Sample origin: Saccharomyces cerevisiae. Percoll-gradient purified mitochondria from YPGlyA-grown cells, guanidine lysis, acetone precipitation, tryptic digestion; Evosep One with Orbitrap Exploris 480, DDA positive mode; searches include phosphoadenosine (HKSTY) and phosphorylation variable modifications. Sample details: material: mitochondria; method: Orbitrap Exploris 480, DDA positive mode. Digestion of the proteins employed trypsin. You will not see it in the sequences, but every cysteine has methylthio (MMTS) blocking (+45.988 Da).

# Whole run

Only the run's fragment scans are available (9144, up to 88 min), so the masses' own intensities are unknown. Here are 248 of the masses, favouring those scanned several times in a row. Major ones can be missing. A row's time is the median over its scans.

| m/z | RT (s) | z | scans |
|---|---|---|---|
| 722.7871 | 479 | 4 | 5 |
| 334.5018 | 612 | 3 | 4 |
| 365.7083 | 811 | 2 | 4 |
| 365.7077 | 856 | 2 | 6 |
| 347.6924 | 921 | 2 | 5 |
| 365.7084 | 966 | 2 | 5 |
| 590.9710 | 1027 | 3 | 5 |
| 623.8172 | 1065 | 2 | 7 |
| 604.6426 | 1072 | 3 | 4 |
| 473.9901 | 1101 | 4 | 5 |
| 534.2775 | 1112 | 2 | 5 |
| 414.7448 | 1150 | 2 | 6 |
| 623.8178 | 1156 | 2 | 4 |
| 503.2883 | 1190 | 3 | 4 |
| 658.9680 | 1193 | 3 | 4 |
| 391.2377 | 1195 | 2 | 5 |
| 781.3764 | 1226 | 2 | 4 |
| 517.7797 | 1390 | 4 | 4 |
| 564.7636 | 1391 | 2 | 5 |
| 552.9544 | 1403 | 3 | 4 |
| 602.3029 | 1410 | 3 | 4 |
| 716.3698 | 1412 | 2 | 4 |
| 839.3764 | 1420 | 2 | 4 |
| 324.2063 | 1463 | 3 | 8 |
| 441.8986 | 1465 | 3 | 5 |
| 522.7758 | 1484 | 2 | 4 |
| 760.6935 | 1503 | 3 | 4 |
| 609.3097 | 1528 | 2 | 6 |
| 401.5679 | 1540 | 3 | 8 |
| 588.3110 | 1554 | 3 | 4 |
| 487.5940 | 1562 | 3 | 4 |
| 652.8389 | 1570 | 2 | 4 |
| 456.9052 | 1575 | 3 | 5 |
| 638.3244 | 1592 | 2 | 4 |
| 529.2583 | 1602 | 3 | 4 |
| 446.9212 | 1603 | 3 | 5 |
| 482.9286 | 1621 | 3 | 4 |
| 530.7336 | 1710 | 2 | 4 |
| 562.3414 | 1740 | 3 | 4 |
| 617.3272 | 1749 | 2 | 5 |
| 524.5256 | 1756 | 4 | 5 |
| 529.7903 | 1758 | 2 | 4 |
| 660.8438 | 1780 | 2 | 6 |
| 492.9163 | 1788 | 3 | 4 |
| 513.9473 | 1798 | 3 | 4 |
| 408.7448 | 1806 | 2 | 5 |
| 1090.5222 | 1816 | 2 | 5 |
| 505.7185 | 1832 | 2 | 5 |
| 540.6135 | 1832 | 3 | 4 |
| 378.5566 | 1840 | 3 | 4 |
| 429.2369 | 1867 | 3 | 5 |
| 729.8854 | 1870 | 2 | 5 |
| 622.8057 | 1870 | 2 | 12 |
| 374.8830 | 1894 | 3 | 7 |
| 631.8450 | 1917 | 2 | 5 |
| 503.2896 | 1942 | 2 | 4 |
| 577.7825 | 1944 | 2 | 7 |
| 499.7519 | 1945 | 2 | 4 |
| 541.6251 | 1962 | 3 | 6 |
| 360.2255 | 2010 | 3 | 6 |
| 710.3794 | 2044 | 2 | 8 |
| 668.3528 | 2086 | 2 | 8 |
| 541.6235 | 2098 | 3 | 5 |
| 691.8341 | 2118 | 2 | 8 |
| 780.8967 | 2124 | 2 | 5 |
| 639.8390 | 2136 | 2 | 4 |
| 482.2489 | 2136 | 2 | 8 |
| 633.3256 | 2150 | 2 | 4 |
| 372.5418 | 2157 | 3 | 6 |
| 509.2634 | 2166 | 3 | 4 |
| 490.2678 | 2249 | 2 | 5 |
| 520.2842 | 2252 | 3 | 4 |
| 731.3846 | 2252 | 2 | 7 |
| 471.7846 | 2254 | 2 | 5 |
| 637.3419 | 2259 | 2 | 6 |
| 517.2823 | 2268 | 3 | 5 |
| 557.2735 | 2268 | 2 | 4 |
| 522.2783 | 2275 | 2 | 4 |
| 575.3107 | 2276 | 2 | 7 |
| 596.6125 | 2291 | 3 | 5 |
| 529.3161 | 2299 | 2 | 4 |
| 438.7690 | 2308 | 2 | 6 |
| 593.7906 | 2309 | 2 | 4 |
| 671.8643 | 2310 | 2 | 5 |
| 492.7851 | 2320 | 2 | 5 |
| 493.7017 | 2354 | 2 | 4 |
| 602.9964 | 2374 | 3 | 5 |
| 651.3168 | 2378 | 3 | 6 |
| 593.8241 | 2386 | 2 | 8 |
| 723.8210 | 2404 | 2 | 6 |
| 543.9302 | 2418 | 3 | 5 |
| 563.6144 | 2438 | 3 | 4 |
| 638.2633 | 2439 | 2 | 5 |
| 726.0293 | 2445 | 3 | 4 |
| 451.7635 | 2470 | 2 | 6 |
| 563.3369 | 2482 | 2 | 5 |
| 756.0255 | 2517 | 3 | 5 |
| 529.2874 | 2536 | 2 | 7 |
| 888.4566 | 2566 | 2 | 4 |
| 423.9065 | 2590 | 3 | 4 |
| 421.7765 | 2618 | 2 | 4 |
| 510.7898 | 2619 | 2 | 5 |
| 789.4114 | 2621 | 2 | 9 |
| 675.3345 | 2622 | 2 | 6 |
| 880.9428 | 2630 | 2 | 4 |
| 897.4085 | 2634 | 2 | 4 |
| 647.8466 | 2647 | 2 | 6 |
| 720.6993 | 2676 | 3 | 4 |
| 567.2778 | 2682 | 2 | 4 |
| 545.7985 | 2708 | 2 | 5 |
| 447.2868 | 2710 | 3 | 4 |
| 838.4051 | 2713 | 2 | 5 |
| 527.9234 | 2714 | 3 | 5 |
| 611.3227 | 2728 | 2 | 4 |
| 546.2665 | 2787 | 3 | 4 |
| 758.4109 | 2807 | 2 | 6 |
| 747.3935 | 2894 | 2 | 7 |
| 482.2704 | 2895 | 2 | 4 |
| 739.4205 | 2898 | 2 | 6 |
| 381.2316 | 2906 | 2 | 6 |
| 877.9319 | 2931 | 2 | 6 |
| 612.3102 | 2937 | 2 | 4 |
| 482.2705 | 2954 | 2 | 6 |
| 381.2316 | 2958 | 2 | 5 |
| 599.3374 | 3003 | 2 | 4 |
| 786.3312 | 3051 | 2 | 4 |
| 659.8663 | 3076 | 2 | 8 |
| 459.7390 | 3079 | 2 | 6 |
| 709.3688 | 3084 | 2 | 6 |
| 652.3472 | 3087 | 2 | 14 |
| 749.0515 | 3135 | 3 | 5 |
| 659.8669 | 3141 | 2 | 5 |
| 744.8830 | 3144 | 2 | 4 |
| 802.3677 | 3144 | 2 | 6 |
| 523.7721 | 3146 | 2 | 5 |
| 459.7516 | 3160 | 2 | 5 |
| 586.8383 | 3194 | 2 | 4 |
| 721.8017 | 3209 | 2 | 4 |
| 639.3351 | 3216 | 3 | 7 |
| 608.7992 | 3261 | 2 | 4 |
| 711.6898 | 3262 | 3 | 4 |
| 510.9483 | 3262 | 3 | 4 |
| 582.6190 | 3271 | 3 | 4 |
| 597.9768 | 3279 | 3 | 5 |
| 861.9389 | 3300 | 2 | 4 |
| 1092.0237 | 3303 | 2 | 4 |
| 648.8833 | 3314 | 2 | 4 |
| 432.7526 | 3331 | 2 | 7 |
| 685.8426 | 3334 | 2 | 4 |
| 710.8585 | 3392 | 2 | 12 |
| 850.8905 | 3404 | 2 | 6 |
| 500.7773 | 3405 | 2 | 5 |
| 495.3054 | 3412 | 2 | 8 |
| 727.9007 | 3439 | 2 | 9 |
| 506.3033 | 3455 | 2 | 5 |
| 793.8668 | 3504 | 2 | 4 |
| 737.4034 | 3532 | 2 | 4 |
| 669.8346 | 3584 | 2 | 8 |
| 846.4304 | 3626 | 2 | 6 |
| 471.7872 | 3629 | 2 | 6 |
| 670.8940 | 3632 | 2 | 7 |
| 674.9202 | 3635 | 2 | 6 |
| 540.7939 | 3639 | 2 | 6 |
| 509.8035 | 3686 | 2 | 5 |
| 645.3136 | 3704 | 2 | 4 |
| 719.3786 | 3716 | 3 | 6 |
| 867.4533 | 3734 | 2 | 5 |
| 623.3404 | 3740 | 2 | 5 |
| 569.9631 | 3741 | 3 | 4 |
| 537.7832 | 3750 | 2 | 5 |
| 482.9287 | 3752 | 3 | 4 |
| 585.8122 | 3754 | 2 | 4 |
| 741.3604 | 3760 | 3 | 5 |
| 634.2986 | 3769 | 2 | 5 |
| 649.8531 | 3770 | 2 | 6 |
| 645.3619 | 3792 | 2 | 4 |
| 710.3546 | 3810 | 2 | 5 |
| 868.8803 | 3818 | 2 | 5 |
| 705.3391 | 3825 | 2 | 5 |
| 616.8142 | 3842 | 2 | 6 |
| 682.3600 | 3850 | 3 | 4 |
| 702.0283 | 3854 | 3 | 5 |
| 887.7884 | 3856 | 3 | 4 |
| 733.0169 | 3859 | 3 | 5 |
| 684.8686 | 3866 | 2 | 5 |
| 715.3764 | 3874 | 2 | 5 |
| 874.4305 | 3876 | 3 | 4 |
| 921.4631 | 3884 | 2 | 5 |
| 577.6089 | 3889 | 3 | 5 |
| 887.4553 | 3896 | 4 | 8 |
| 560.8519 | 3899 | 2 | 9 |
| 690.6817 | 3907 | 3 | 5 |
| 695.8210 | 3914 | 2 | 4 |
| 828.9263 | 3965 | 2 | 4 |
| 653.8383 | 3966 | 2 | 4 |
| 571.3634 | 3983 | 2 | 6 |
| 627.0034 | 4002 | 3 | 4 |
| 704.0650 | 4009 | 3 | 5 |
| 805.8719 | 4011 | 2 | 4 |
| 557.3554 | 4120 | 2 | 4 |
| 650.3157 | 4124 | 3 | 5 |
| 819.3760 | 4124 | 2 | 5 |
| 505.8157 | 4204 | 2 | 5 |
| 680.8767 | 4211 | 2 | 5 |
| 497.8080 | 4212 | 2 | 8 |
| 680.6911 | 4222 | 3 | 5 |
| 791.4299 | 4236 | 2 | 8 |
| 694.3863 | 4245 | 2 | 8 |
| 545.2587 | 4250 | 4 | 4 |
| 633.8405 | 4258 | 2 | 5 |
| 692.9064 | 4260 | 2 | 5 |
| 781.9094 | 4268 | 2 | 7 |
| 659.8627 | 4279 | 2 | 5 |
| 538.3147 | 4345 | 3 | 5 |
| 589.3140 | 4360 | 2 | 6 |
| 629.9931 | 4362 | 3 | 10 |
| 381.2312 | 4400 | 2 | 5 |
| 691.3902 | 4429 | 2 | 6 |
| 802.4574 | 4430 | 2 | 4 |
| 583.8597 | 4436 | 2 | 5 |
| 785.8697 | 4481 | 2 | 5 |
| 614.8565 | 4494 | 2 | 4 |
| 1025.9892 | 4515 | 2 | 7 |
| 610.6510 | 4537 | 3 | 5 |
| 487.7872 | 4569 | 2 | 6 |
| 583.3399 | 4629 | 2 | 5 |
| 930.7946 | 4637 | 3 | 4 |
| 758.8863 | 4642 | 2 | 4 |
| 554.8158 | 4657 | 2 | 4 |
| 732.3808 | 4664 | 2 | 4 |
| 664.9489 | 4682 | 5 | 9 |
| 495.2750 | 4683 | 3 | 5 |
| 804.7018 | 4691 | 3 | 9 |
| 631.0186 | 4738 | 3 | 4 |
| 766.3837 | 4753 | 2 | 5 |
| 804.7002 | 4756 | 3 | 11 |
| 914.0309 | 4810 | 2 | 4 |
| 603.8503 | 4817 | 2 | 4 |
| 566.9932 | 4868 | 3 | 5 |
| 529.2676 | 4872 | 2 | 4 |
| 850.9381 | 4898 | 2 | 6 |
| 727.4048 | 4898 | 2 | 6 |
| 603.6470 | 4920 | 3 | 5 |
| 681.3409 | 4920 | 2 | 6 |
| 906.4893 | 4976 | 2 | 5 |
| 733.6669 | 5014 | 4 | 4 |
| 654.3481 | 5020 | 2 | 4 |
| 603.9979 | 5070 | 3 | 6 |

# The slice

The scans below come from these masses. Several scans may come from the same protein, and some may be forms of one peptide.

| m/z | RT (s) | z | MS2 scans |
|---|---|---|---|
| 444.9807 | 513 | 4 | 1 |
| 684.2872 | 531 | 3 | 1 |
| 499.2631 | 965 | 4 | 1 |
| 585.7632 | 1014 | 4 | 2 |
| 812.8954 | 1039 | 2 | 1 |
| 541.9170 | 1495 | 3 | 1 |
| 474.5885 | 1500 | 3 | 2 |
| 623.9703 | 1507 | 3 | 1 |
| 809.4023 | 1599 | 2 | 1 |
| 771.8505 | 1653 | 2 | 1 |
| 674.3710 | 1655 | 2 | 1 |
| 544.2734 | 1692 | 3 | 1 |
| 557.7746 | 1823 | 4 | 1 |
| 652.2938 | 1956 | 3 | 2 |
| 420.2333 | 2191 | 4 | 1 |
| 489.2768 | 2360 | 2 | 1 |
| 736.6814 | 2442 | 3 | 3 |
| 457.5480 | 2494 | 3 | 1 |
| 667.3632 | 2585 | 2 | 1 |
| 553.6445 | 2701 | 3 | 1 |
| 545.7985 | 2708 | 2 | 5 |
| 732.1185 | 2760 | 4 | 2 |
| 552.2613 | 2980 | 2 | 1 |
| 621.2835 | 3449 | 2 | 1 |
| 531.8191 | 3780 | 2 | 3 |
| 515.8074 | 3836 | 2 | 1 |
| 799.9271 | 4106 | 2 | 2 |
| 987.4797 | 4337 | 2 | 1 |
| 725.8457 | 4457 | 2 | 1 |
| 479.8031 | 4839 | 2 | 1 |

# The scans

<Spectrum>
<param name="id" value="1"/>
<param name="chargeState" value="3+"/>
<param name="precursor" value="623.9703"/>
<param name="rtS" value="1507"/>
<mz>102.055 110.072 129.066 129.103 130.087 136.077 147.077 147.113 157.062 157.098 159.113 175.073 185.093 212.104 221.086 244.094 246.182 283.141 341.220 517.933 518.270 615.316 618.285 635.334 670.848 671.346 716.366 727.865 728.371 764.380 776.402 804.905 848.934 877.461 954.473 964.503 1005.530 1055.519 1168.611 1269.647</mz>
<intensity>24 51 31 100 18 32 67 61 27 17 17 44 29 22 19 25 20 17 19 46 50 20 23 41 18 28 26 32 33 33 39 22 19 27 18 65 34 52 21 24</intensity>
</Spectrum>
Candidates:
1. SSSGPNATITTHGYSYVK, probability 99%
Fragment ions: 110.072 imm H, 129.103 y1-H2O, 130.087 y1-NH3, 136.077 imm Y, 147.077 a2, 147.113 y1, 157.062 b2-H2O, 175.073 b2, 212.104 PN internal, 244.094 b3-H2O, 246.182 y2, 283.141 PNA internal, 635.334 y11^2, 670.848 y12^2, 671.346 y12^2 iso1, 716.366 y6, 727.865 y13^2, 728.371 y13^2 iso1, 776.402 y14^2, 804.905 y15^2, 954.473 y8, 1055.519 y9, 1168.611 y10, 1269.647 y11

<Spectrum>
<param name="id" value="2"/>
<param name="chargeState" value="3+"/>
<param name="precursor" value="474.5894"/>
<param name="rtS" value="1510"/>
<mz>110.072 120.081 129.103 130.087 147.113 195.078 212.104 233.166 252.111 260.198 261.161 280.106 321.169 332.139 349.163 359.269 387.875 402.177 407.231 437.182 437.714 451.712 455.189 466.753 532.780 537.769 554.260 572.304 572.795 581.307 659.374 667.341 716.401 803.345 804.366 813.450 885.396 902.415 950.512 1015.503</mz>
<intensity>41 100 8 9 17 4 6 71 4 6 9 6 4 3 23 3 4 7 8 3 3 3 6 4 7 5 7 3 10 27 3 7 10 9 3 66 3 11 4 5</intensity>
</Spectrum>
Candidates:
1. FLPNHPGGQDVIK, probability 99%
Fragment ions: 110.072 imm H, 120.081 imm F, 129.103 y1-H2O, 130.087 y1-NH3, 147.113 y1, 212.104 PN internal, 233.166 a2, 252.111 NH internal, 260.198 y2, 261.161 b2, 349.163 PNH internal, 359.269 y3, 387.875 y11^3, 407.231 y8^2, 455.189 PGGQD internal, 466.753 y9-H2O^2, 532.780 y10^2, 554.260 PGGQDV internal, 572.304 y11-H2O^2, 572.795 y11-NH3^2, 581.307 y11^2, 659.374 y6, 716.401 y7, 813.450 y8, 950.512 y9

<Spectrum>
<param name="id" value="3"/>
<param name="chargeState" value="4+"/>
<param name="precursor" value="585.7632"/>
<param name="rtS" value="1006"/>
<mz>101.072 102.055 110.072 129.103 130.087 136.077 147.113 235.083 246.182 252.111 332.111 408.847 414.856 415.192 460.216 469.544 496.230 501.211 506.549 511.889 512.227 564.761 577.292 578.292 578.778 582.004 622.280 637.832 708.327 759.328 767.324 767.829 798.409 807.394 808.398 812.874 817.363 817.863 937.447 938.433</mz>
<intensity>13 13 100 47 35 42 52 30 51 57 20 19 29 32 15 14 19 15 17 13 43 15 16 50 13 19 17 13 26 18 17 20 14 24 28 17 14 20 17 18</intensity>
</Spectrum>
Candidates:
1. NHGSSPHSSVHNYEVMSEDVK, probability 90%
Fragment ions: 102.055 imm E, 110.072 imm H, 129.103 y1-H2O, 130.087 y1-NH3, 136.077 imm Y, 147.113 y1, 235.083 b2-NH3, 246.182 y2, 252.111 b2, 332.111 SED internal, 511.889 b14^3, 708.327 y6, 767.324 b14^2, 767.829 b14^2 iso1, 807.394 y7

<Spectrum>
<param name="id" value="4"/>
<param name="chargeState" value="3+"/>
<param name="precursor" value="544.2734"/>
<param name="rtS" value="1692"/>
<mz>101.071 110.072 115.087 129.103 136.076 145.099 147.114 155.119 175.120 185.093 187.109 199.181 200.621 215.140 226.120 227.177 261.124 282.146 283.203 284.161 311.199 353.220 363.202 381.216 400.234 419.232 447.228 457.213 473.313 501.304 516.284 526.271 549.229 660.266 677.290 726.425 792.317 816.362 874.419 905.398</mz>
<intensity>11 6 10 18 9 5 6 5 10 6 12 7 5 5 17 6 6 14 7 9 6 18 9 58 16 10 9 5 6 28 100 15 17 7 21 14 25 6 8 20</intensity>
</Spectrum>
Candidates:
1. KISTAPQLDQCPQR, probability 99%
Fragment ions: 101.071 imm Q, 175.120 y1, 200.621 y3^2, 400.234 y3, 473.313 a5, 501.304 b5, 549.229 y4, 660.266 y5-NH3, 677.290 y5, 726.425 b7, 792.317 y6, 905.398 y7

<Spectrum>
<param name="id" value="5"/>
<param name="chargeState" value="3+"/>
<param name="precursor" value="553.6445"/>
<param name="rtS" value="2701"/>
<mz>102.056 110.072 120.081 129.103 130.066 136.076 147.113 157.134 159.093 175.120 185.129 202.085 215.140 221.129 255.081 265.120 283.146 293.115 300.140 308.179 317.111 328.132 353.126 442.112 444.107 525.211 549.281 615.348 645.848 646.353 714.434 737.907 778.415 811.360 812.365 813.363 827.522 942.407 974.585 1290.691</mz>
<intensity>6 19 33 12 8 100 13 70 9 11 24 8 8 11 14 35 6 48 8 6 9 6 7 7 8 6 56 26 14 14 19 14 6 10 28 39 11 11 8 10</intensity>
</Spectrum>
Candidates:
1. AIAISNDFISNRPIK, probability 90%
Fragment ions: 120.081 imm F, 129.103 y1-H2O, 147.113 y1, 157.134 a2, 185.129 b2, 317.111 SND internal, 645.848 y11^2, 646.353 y11^2 iso1, 714.434 y6, 737.907 y13^2, 827.522 y7, 974.585 y8, 1290.691 y11

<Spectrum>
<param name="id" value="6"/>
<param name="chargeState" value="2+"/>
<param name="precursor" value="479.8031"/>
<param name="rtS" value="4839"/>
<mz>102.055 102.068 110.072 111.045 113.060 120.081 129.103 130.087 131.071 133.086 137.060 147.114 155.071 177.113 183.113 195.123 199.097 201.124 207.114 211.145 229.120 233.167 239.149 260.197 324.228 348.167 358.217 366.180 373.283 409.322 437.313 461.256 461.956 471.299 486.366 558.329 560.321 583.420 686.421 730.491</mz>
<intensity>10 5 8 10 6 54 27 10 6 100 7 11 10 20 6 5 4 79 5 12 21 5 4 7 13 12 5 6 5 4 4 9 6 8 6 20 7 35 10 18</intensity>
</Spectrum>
Candidates:
1. DLFPLIIK, probability 99%
Fragment ions: 120.081 imm F, 129.103 y1-H2O, 130.087 y1-NH3, 147.114 y1, 201.124 a2, 211.145 PL internal, 229.120 b2, 260.197 y2, 324.228 PLI internal, 358.217 LFP internal, 373.283 y3, 437.313 PLII internal, 471.299 LFPL internal, 486.366 y4, 583.420 y5, 730.491 y6

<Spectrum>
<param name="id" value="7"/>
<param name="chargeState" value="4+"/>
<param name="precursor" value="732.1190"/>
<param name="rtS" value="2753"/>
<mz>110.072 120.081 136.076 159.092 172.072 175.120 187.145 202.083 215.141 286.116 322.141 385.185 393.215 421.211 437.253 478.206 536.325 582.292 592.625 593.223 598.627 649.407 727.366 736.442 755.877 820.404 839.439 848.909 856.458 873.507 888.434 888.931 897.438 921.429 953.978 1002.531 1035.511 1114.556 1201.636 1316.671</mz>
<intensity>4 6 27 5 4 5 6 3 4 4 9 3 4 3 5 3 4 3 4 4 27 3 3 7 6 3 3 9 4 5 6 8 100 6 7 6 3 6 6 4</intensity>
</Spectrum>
Candidates:
1. LTNGNVVSAYIPGEGHDAQEHSIVYVR, probability 99%
Fragment ions: 110.072 imm H, 136.076 imm Y, 172.072 NG internal, 175.120 y1, 187.145 a2, 215.141 b2, 286.116 NGN internal, 322.141 SAY internal, 385.185 NGNV internal, 421.211 VSAY internal, 437.253 y3, 478.206 PGEGH internal, 536.325 y4, 582.292 b6-NH3, 598.627 y16^3, 649.407 y5, 727.366 y12^2, 736.442 y6, 755.877 y13^2, 820.404 y14^2, 839.439 b9-NH3, 848.909 y15^2, 856.458 b9, 873.507 y7, 888.434 y16-H2O^2, 888.931 y16-NH3^2, 897.438 y16^2, 953.978 y17^2, 1035.511 y18^2, 1114.556 y20^2, 1201.636 y10, 1316.671 y11

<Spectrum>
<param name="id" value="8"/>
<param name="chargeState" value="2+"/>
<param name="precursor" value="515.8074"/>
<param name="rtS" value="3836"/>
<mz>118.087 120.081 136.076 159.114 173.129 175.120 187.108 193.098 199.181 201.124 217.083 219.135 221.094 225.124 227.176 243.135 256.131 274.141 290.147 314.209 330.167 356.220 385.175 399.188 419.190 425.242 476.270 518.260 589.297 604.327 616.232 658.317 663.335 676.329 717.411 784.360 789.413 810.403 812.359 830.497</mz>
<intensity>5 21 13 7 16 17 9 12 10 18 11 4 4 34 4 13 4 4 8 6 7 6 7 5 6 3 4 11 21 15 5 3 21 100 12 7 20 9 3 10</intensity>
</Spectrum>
Candidates:
1. SLLIQMIGR, probability 99%
Fragment ions: 173.129 a2, 175.120 y1, 201.124 b2, 314.209 b3, 476.270 y4, 604.327 y5, 717.411 y6, 830.497 y7

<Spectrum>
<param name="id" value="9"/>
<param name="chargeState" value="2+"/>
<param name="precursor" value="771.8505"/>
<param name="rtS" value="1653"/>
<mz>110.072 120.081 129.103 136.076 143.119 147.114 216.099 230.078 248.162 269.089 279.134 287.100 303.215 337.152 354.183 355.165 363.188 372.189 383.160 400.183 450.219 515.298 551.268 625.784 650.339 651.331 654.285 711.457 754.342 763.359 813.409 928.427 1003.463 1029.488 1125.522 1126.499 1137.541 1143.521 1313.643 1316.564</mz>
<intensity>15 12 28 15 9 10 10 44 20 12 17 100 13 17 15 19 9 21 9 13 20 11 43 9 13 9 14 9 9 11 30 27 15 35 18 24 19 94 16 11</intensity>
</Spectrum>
Candidates:
1. DNGINTDYVTSDTK, probability 99%
Fragment ions: 129.103 y1-H2O, 136.076 imm Y, 147.114 y1, 216.099 NT internal, 230.078 b2, 248.162 y2, 269.089 b3-H2O, 287.100 b3, 363.188 y3, 372.189 a4, 383.160 b4-NH3, 400.183 b4, 450.219 y4, 551.268 y5, 650.339 y6, 813.409 y7, 928.427 y8, 1029.488 y9, 1125.522 y10-H2O, 1126.499 y10-NH3, 1143.521 y10, 1313.643 y12

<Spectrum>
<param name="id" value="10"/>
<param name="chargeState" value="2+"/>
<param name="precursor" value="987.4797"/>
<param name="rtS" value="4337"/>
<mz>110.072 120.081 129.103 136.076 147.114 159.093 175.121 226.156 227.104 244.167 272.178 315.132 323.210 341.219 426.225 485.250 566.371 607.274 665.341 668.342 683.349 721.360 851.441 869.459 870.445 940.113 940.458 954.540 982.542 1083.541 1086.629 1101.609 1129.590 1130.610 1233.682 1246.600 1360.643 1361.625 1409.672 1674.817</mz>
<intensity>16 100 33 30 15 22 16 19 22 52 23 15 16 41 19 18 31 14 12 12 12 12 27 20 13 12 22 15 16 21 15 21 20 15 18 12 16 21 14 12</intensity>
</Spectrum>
Candidates:
1. WLTGGVNYSYLLSTEDR, probability 90%
Fragment ions: 136.076 imm Y, 159.093 imm W, 175.121 y1, 272.178 a2, 607.274 y5, 721.360 y12-H2O^2, 1083.541 y9, 1246.600 y10, 1360.643 y11, 1674.817 y15

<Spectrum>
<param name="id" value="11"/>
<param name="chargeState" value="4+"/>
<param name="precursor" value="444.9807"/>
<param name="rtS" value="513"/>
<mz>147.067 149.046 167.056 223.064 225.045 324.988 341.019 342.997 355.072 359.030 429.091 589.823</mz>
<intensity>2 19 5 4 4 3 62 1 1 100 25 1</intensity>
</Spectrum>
Candidates:
1. ANTGPSATATTHGHINVK, probability 60%
2. anything else, probability 40%
Fragment ions: 589.823 y11^2

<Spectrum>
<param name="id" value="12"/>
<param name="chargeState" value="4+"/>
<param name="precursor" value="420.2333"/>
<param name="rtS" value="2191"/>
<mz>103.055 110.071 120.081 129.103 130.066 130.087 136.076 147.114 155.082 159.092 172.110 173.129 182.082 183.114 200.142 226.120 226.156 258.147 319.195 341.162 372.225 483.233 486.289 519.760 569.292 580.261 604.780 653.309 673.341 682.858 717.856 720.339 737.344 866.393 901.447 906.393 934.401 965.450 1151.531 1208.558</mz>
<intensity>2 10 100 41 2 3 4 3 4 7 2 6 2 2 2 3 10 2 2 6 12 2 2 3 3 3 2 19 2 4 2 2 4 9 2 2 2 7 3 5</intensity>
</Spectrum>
Candidates:
1. LTVNIVHEVHYPTR, probability 90%
Fragment ions: 110.071 imm H, 136.076 imm Y, 519.760 y8^2, 569.292 y9^2, 673.341 y5, 682.858 y11^2, 901.447 y7

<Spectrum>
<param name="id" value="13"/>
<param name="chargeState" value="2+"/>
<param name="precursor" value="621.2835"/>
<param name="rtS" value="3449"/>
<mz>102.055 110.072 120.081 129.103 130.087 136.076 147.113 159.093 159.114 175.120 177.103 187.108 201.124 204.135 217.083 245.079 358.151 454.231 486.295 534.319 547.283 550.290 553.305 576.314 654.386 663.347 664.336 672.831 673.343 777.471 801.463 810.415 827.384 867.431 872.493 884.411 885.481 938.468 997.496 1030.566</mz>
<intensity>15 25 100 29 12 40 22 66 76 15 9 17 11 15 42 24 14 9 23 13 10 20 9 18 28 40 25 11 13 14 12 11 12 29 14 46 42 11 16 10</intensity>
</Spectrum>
Candidates:
1. DELGYNPFMR, probability 99%
Fragment ions: 102.055 imm E, 120.081 imm F, 136.076 imm Y, 175.120 y1, 217.083 a2, 245.079 b2, 550.290 y4, 664.336 y5, 827.384 y6, 884.411 y7, 997.496 y8

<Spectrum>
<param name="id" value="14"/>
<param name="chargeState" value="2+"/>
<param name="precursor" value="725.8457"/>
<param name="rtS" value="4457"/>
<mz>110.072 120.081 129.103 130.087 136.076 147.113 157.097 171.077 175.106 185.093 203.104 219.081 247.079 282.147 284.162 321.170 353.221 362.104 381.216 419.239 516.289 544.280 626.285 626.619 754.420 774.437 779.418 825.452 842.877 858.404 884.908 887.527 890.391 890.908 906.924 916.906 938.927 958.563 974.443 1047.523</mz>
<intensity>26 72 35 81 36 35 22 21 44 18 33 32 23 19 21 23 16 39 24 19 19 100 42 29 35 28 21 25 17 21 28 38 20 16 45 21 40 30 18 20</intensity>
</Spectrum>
Candidates:
1. DMDMALNQIMLR, probability 99%
Fragment ions: 219.081 a2, 247.079 b2, 362.104 b3, 419.239 y3, 774.437 y6, 887.527 y7, 958.563 y8

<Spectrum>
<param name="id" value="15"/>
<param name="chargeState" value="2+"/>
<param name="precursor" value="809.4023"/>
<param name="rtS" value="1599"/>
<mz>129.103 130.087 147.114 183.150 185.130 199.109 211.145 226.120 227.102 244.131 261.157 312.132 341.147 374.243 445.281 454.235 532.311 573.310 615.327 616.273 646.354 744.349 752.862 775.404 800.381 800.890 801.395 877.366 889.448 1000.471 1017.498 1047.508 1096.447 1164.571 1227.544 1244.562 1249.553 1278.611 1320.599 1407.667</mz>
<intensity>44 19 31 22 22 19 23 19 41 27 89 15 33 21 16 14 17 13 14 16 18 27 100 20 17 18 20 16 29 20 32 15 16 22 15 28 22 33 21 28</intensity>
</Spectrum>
Candidates:
1. IPENFQNENSAINK, probability 90%
Fragment ions: 129.103 y1-H2O, 130.087 y1-NH3, 147.114 y1, 183.150 a2, 185.130 AI internal, 199.109 PE-CO internal, 211.145 b2, 227.102 PE internal, 244.131 y2-NH3, 261.157 y2, 341.147 PEN internal, 374.243 y3, 445.281 y4, 454.235 b4, 532.311 y5, 616.273 PENFQ internal, 646.354 y6, 744.349 y13-NH3^2, 752.862 y13^2, 775.404 y7, 800.890 precursor-NH3^2, 801.395 precursor-NH3^2 iso1, 889.448 y8, 1000.471 y9-NH3, 1017.498 y9, 1164.571 y10, 1227.544 b11-NH3, 1244.562 b11, 1278.611 y11, 1407.667 y12

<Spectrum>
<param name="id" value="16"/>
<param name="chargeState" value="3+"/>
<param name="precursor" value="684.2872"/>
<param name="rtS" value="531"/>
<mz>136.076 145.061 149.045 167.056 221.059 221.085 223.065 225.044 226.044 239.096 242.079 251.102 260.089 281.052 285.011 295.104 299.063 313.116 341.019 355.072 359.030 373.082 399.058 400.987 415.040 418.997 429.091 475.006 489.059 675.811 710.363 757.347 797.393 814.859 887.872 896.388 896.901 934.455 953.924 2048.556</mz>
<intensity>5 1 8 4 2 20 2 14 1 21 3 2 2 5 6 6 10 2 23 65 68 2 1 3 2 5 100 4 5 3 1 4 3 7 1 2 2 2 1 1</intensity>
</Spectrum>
Candidates:
1. GSDYDYNNSTHSAEHTPR, probability 90%
Fragment ions: 136.076 imm Y, 145.061 b2, 242.079 b3-H2O, 260.089 b3, 675.811 y12^2, 710.363 y6, 757.347 y13^2, 797.393 y7, 814.859 y14^2, 887.872 y15-NH3^2, 896.388 y15^2, 934.455 y8

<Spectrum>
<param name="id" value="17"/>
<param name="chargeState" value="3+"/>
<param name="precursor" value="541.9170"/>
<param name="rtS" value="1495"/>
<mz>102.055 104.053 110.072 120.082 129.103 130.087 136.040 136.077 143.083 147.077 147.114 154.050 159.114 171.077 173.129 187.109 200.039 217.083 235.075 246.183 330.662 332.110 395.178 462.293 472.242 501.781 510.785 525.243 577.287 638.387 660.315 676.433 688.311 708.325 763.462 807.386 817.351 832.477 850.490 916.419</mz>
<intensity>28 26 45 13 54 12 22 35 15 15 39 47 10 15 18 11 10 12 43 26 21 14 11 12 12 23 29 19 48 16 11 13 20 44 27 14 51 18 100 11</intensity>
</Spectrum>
Compared with scan 3, the neutral mass is about 716.29 Da lighter. Shared peaks include that scan's y1, y2, y6 and y7.
Candidates:
1. SSVHNYEVMSEDVK, probability 99%
Fragment ions: 102.055 imm E, 104.053 imm M, 110.072 imm H, 129.103 y1-H2O, 130.087 y1-NH3, 136.077 imm Y, 147.077 a2, 147.114 y1, 159.114 SV-CO internal, 187.109 SV internal, 217.083 SE internal, 246.183 y2, 332.110 SED internal, 472.242 y4-H2O, 525.243 b5, 577.287 y5, 660.315 a6, 688.311 b6, 708.325 y6, 807.386 y7, 817.351 b7, 916.419 b8

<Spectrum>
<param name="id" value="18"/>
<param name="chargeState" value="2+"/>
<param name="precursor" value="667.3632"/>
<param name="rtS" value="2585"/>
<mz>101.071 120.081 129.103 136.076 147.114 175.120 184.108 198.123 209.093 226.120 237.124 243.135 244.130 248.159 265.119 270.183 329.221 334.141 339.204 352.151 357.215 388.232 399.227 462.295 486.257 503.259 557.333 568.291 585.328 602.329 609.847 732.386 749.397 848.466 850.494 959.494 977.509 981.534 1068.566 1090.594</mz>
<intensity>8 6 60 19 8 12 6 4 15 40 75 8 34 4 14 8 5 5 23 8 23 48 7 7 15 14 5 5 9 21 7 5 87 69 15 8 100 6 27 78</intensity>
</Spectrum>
Candidates:
1. DKLEVFVDGGVR, probability 90%
Fragment ions: 120.081 imm F, 175.120 y1, 226.120 b2-H2O, 243.135 LE internal, 244.130 b2, 329.221 a3, 339.204 b3-H2O, 357.215 b3, 388.232 y4, 486.257 b4, 503.259 y5, 557.333 a5, 585.328 b5, 602.329 y6, 609.847 y11^2, 749.397 y7, 848.466 y8, 959.494 y9-H2O, 977.509 y9, 1090.594 y10

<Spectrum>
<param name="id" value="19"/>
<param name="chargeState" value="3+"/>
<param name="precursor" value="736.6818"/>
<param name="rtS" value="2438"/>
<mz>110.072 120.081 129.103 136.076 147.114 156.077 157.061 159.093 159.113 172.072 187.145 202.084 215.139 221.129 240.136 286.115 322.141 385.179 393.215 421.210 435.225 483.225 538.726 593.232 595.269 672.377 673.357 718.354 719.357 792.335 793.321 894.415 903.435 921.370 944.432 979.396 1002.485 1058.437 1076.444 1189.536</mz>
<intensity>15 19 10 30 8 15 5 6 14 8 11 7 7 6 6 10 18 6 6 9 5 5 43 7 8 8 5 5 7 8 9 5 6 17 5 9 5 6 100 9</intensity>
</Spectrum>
Against scan 7, this peptide measures about 717.42 Da lighter. The peaks in common include scan 7's b2. Shifted by that mass, divided by the ion's charge: scan 7's y16^2 to 538.726 (y10^2 here), y17^2 to 595.269 (y11^2 here).
Candidates:
1. LTNGNVVSAYIPGEGHDAQEH, probability 90%
Fragment ions: 110.072 imm H, 136.076 imm Y, 156.077 y1, 172.072 NG internal, 187.145 a2, 215.139 b2, 286.115 NGN internal, 322.141 SAY internal, 421.210 VSAY internal, 435.225 SAYI internal, 483.225 b5-NH3, 538.726 y10^2, 593.232 PGEGHD internal, 595.269 y11^2, 793.321 y7, 979.396 y9, 1002.485 b10-NH3, 1058.437 y10-H2O, 1076.444 y10, 1189.536 y11

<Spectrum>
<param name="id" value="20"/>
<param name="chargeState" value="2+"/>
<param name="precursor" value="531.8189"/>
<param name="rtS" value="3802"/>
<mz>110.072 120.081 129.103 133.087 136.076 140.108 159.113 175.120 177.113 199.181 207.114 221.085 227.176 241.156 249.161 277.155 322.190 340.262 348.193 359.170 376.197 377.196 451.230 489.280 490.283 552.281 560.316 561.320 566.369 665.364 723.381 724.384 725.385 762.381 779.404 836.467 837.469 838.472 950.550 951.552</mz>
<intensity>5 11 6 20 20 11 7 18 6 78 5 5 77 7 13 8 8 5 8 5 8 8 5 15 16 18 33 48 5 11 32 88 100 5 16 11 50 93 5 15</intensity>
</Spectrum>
Candidates: unassigned

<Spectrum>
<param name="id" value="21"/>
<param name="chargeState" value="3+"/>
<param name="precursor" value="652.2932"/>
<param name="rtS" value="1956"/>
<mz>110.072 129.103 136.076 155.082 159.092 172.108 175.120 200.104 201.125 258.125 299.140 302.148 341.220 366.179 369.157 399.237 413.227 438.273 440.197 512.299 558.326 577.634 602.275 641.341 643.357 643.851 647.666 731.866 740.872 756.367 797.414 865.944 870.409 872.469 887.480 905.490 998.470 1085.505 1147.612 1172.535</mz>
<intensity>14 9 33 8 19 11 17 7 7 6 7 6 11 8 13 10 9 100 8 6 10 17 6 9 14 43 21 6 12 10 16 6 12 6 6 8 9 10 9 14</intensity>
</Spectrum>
Candidates:
1. QAWAYYSSGANDEVTHR, probability 99%
Fragment ions: 110.072 imm H, 136.076 imm Y, 159.092 imm W, 172.108 a2, 175.120 y1, 200.104 b2, 369.157 b3-NH3, 413.227 y3, 440.197 b4-NH3, 512.299 y4, 602.275 b5-H2O, 641.341 y5, 756.367 y6, 870.409 y7, 998.470 y9, 1085.505 y10, 1172.535 y11

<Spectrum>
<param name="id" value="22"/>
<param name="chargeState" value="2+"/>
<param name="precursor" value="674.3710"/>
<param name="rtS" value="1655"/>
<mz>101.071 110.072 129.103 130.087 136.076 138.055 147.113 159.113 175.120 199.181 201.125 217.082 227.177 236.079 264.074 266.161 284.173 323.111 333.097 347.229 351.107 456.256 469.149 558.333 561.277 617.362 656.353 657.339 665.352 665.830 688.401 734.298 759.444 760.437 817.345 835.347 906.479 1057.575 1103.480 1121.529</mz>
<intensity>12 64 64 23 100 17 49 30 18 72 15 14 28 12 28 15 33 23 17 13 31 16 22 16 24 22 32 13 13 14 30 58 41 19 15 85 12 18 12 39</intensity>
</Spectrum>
Candidates:
1. ILTNM(+15.99)AAGNVSIK, probability 99%
Fragment ions: 129.103 y1-H2O, 130.087 y1-NH3, 147.113 y1, 199.181 a2, 227.177 b2, 347.229 y3, 561.277 y11^2, 617.362 y6, 665.352 precursor-H2O^2, 688.401 y7, 759.444 y8, 906.479 y9

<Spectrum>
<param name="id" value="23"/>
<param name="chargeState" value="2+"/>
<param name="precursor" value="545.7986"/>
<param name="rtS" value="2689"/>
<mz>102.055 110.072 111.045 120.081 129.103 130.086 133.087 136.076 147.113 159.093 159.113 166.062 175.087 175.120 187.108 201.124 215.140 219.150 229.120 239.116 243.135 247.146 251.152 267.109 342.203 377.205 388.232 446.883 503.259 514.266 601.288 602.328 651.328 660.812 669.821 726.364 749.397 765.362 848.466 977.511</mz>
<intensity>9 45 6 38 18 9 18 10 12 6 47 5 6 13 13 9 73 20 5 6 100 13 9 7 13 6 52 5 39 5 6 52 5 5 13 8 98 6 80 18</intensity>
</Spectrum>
Relative to scan 18, the neutral mass is about 243.13 Da lighter. Shared peaks include that scan's y1, y4, y5, y6, y7, y8 and y9. Moved by the same mass: that scan's b4 to 243.135 (b2 here), b5 to 342.203 (b3 here).
Candidates:
1. LEVFVDGGVR, probability 99%
Fragment ions: 102.055 imm E, 120.081 imm F, 175.120 y1, 201.124 EV-CO internal, 215.140 a2, 219.150 VF-CO internal, 229.120 EV internal, 243.135 b2, 247.146 VF internal, 342.203 b3, 388.232 y4, 503.259 y5, 602.328 y6, 749.397 y7, 848.466 y8, 977.511 y9

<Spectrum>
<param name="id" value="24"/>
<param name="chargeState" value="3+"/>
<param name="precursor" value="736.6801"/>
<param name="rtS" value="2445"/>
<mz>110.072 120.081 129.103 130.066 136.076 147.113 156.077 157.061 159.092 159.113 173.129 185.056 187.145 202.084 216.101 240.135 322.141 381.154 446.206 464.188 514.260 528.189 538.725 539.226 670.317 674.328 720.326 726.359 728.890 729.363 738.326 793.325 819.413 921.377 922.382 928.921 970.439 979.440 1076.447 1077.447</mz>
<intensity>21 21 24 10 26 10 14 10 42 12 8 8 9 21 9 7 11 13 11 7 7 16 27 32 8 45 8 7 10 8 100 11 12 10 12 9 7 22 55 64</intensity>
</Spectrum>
Same precursor as scan 19 and at about the same time. The peaks in common include scan 19's y1, y7, y10 and y10^2.
Candidates:
1. LTNGNVVSAYIPGEGHDAQEH, probability 60%
2. anything else, probability 40%
Fragment ions: 110.072 imm H, 136.076 imm Y, 156.077 y1, 187.145 a2, 322.141 SAY internal, 381.154 GEGH internal, 538.725 y10^2, 539.226 y10^2 iso1, 793.325 y7, 1076.447 y10, 1077.447 y10 iso1

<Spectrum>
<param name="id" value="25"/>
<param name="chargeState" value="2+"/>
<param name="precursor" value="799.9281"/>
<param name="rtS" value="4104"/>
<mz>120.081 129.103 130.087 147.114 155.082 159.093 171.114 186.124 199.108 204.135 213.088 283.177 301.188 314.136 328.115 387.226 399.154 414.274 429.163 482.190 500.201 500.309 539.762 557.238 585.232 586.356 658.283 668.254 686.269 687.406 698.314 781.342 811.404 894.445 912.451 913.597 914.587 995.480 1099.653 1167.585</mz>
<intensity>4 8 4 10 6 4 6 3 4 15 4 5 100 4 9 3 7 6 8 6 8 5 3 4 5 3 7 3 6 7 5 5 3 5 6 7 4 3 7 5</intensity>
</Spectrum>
Candidates: unassigned

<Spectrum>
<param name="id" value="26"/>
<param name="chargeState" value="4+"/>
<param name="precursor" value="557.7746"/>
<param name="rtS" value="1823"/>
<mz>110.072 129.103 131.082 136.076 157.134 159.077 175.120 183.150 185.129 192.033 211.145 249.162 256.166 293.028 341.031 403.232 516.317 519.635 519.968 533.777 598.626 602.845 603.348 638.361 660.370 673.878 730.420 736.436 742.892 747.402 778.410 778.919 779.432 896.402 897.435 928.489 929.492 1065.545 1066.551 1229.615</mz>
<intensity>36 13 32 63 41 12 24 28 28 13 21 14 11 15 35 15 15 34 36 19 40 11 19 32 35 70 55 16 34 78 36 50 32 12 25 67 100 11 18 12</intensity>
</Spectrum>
Against scan 7, this peptide measures about 697.38 Da lighter. Recurring here: scan 7's y1, y6, y16^2 and y16^3. Moved by the same mass: scan 7's b9 to 159.077 (b2 here).
Candidates:
1. SAYIPGEGHDAQEHSIVYVR, probability 65%
2. anything else, probability 35%
Fragment ions: 110.072 imm H, 131.082 a2, 136.076 imm Y, 159.077 b2, 175.120 y1, 598.626 y16^3, 736.436 y6, 897.435 y16^2

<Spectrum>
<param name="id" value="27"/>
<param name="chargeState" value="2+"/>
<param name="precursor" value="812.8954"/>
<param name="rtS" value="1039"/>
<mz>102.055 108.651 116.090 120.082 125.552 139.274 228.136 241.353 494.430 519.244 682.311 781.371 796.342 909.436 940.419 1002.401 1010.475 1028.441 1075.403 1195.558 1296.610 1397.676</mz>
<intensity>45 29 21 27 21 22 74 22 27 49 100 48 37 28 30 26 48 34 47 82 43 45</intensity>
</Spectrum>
Candidates:
1. LNTTGQTQVYNEEK, probability 99%
Fragment ions: 102.055 imm E, 228.136 b2, 519.244 y4, 682.311 y5, 781.371 y6, 909.436 y7, 1010.475 y8, 1195.558 y10, 1296.610 y11, 1397.676 y12

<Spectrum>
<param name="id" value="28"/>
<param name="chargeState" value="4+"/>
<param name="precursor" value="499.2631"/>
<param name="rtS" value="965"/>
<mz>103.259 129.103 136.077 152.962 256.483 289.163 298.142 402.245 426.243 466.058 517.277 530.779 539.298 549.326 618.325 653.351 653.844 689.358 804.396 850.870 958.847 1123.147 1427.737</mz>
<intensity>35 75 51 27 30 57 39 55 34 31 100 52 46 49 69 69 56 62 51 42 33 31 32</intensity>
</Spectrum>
Candidates:
1. KPAEPTKPNNLDATDINR, probability 90%
Fragment ions: 289.163 y2, 298.142 PAE internal, 402.245 y3, 426.243 b4, 517.277 y4, 530.779 b10-NH3^2, 539.298 b10^2, 618.325 y5, 653.351 b12^2, 689.358 y6, 804.396 y7

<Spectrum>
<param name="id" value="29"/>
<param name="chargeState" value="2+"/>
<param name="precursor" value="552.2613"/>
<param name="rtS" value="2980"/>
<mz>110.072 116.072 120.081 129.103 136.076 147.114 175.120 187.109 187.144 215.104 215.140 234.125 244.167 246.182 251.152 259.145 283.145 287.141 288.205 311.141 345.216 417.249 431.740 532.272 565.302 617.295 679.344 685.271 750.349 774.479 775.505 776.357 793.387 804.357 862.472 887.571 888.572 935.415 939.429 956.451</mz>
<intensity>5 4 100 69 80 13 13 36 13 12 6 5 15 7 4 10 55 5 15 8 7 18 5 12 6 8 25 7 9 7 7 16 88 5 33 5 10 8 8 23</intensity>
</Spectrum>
Candidates:
1. FYNFDEIR, probability 99%
Fragment ions: 120.081 imm F, 136.076 imm Y, 175.120 y1, 283.145 a2, 288.205 y2, 311.141 b2, 417.249 y3, 532.272 y4, 679.344 y5, 776.357 y6-NH3, 793.387 y6, 939.429 y7-NH3, 956.451 y7

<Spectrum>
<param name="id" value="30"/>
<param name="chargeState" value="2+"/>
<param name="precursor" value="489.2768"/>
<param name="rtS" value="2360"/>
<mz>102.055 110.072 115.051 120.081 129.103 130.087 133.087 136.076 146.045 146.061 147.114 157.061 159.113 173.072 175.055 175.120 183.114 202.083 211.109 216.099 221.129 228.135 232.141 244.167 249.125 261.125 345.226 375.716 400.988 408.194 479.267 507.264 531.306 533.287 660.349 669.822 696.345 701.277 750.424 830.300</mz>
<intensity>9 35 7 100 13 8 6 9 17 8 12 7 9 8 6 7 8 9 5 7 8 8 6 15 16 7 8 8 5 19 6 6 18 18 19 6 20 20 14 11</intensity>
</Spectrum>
Candidates:
1. INPYFVPK, probability 90%
Fragment ions: 120.081 imm F, 129.103 y1-H2O, 130.087 y1-NH3, 136.076 imm Y, 147.114 y1, 211.109 b2-NH3, 228.135 b2, 244.167 y2, 375.716 y6^2, 408.194 PYF internal, 507.264 PYFV internal, 750.424 y6

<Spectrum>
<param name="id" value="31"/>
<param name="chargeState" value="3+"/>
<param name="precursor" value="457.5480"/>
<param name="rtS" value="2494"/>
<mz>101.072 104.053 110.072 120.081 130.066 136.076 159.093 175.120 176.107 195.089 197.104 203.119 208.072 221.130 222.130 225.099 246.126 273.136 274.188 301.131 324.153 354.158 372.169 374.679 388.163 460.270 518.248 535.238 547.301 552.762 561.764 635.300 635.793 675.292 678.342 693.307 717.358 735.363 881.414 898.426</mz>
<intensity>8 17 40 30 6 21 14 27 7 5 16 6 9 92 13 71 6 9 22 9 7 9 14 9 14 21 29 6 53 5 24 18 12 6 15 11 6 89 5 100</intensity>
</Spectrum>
Candidates:
1. TFSGDSNVIGGSMV, probability 60%
2. anything else, probability 40%
Fragment ions: 104.053 imm M, 120.081 imm F, 221.130 a2, 222.130 a2 iso1

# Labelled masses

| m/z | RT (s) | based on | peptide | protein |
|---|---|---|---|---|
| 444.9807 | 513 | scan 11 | ANTGPSATATTHGHINVK (uncertain) | HBT1, if the peptide is right |
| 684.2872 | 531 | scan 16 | GSDYDYNNSTHSAEHTPR | HBT1 |
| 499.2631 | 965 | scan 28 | KPAEPTKPNNLDATDINR | HMG1 |
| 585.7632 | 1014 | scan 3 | NHGSSPHSSVHNYEVMSEDVK | IMO32 |
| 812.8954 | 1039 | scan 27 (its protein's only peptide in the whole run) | LNTTGQTQVYNEEK | SOV1 (rests on one peptide) |
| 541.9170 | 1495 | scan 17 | SSVHNYEVMSEDVK | IMO32 |
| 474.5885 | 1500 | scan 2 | FLPNHPGGQDVIK | CYB2 |
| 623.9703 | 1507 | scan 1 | SSSGPNATITTHGYSYVK | HBT1 |
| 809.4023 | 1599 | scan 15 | IPENFQNENSAINK | CEM1 |
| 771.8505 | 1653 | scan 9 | DNGINTDYVTSDTK | IRC3 |
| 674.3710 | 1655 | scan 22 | ILTNM(+15.99)AAGNVSIK | CEM1 |
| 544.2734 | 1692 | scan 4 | KISTAPQLDQCPQR | MRPS12 |
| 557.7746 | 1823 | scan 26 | SAYIPGEGHDAQEHSIVYVR (uncertain) | MRPS12, if the peptide is right |
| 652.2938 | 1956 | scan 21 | QAWAYYSSGANDEVTHR | CYB2 |
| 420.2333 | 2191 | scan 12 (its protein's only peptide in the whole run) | LTVNIVHEVHYPTR | YPR084W (rests on one peptide) |
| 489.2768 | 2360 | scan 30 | INPYFVPK | CEM1 |
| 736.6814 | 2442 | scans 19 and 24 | LTNGNVVSAYIPGEGHDAQEH | MRPS12 |
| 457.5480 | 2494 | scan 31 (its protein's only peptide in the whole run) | TFSGDSNVIGGSMV (uncertain) | YML082W, if the peptide is right (rests on one peptide) |
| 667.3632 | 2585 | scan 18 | DKLEVFVDGGVR | CYB2 |
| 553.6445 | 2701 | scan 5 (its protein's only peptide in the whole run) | AIAISNDFISNRPIK | MOD5 (rests on one peptide) |
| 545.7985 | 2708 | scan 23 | LEVFVDGGVR | CYB2 |
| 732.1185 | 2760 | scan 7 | LTNGNVVSAYIPGEGHDAQEHSIVYVR | MRPS12 |
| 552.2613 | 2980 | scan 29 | FYNFDEIR | VPS1 |
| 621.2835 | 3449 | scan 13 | DELGYNPFMR | GLO4 |
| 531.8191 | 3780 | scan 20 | unlabelled | - |
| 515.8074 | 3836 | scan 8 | SLLIQMIGR | IRC3 |
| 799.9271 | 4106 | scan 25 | unlabelled | - |
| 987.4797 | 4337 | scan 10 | WLTGGVNYSYLLSTEDR | GLO4 |
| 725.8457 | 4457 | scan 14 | DMDMALNQIMLR | GLO4 |
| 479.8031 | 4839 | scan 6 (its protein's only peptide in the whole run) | DLFPLIIK | TOR1 (rests on one peptide) |

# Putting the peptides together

- Scans 1 and 16: 2 peptides of Protein HBT1 (HBT1, Q07653). These scans cover residues 113-130 and 982-999 of its 1046 residues. Scan 11 may belong here too.
- Scans 2, 18, 21 and 23: 4 peptides of L-lactate dehydrogenase (cytochrome) (CYB2, P00175). These scans cover residues 119-131, 219-235 and 482-493 of its 591 residues.
- Scans 3 and 17: 2 peptides of Probable alcohol acetyltransferase (IMO32, P53219). These scans cover residues 112-132 of its 342 residues.
- Scans 4, 7 and 19: 3 peptides of Small ribosomal subunit protein uS12m (MRPS12, P53732). These scans cover residues 45-58 and 85-111 of its 153 residues. Scans 24 and 26 may belong here too.
- Scans 8 and 9: 2 peptides of Putative ATP-dependent helicase IRC3 (IRC3, Q06683). These scans cover residues 300-313 and 360-368 of its 689 residues.
- Scans 10, 13 and 14: 3 peptides of Hydroxyacylglutathione hydrolase, mitochondrial (GLO4, Q12320). These scans cover residues 20-36, 171-182 and 243-252 of its 285 residues.
- Scans 15, 22 and 30: 3 peptides of 3-oxoacyl-[acyl-carrier-protein] synthase homolog (CEM1, P39525). These scans cover residues 63-76 and 153-173 of its 442 residues.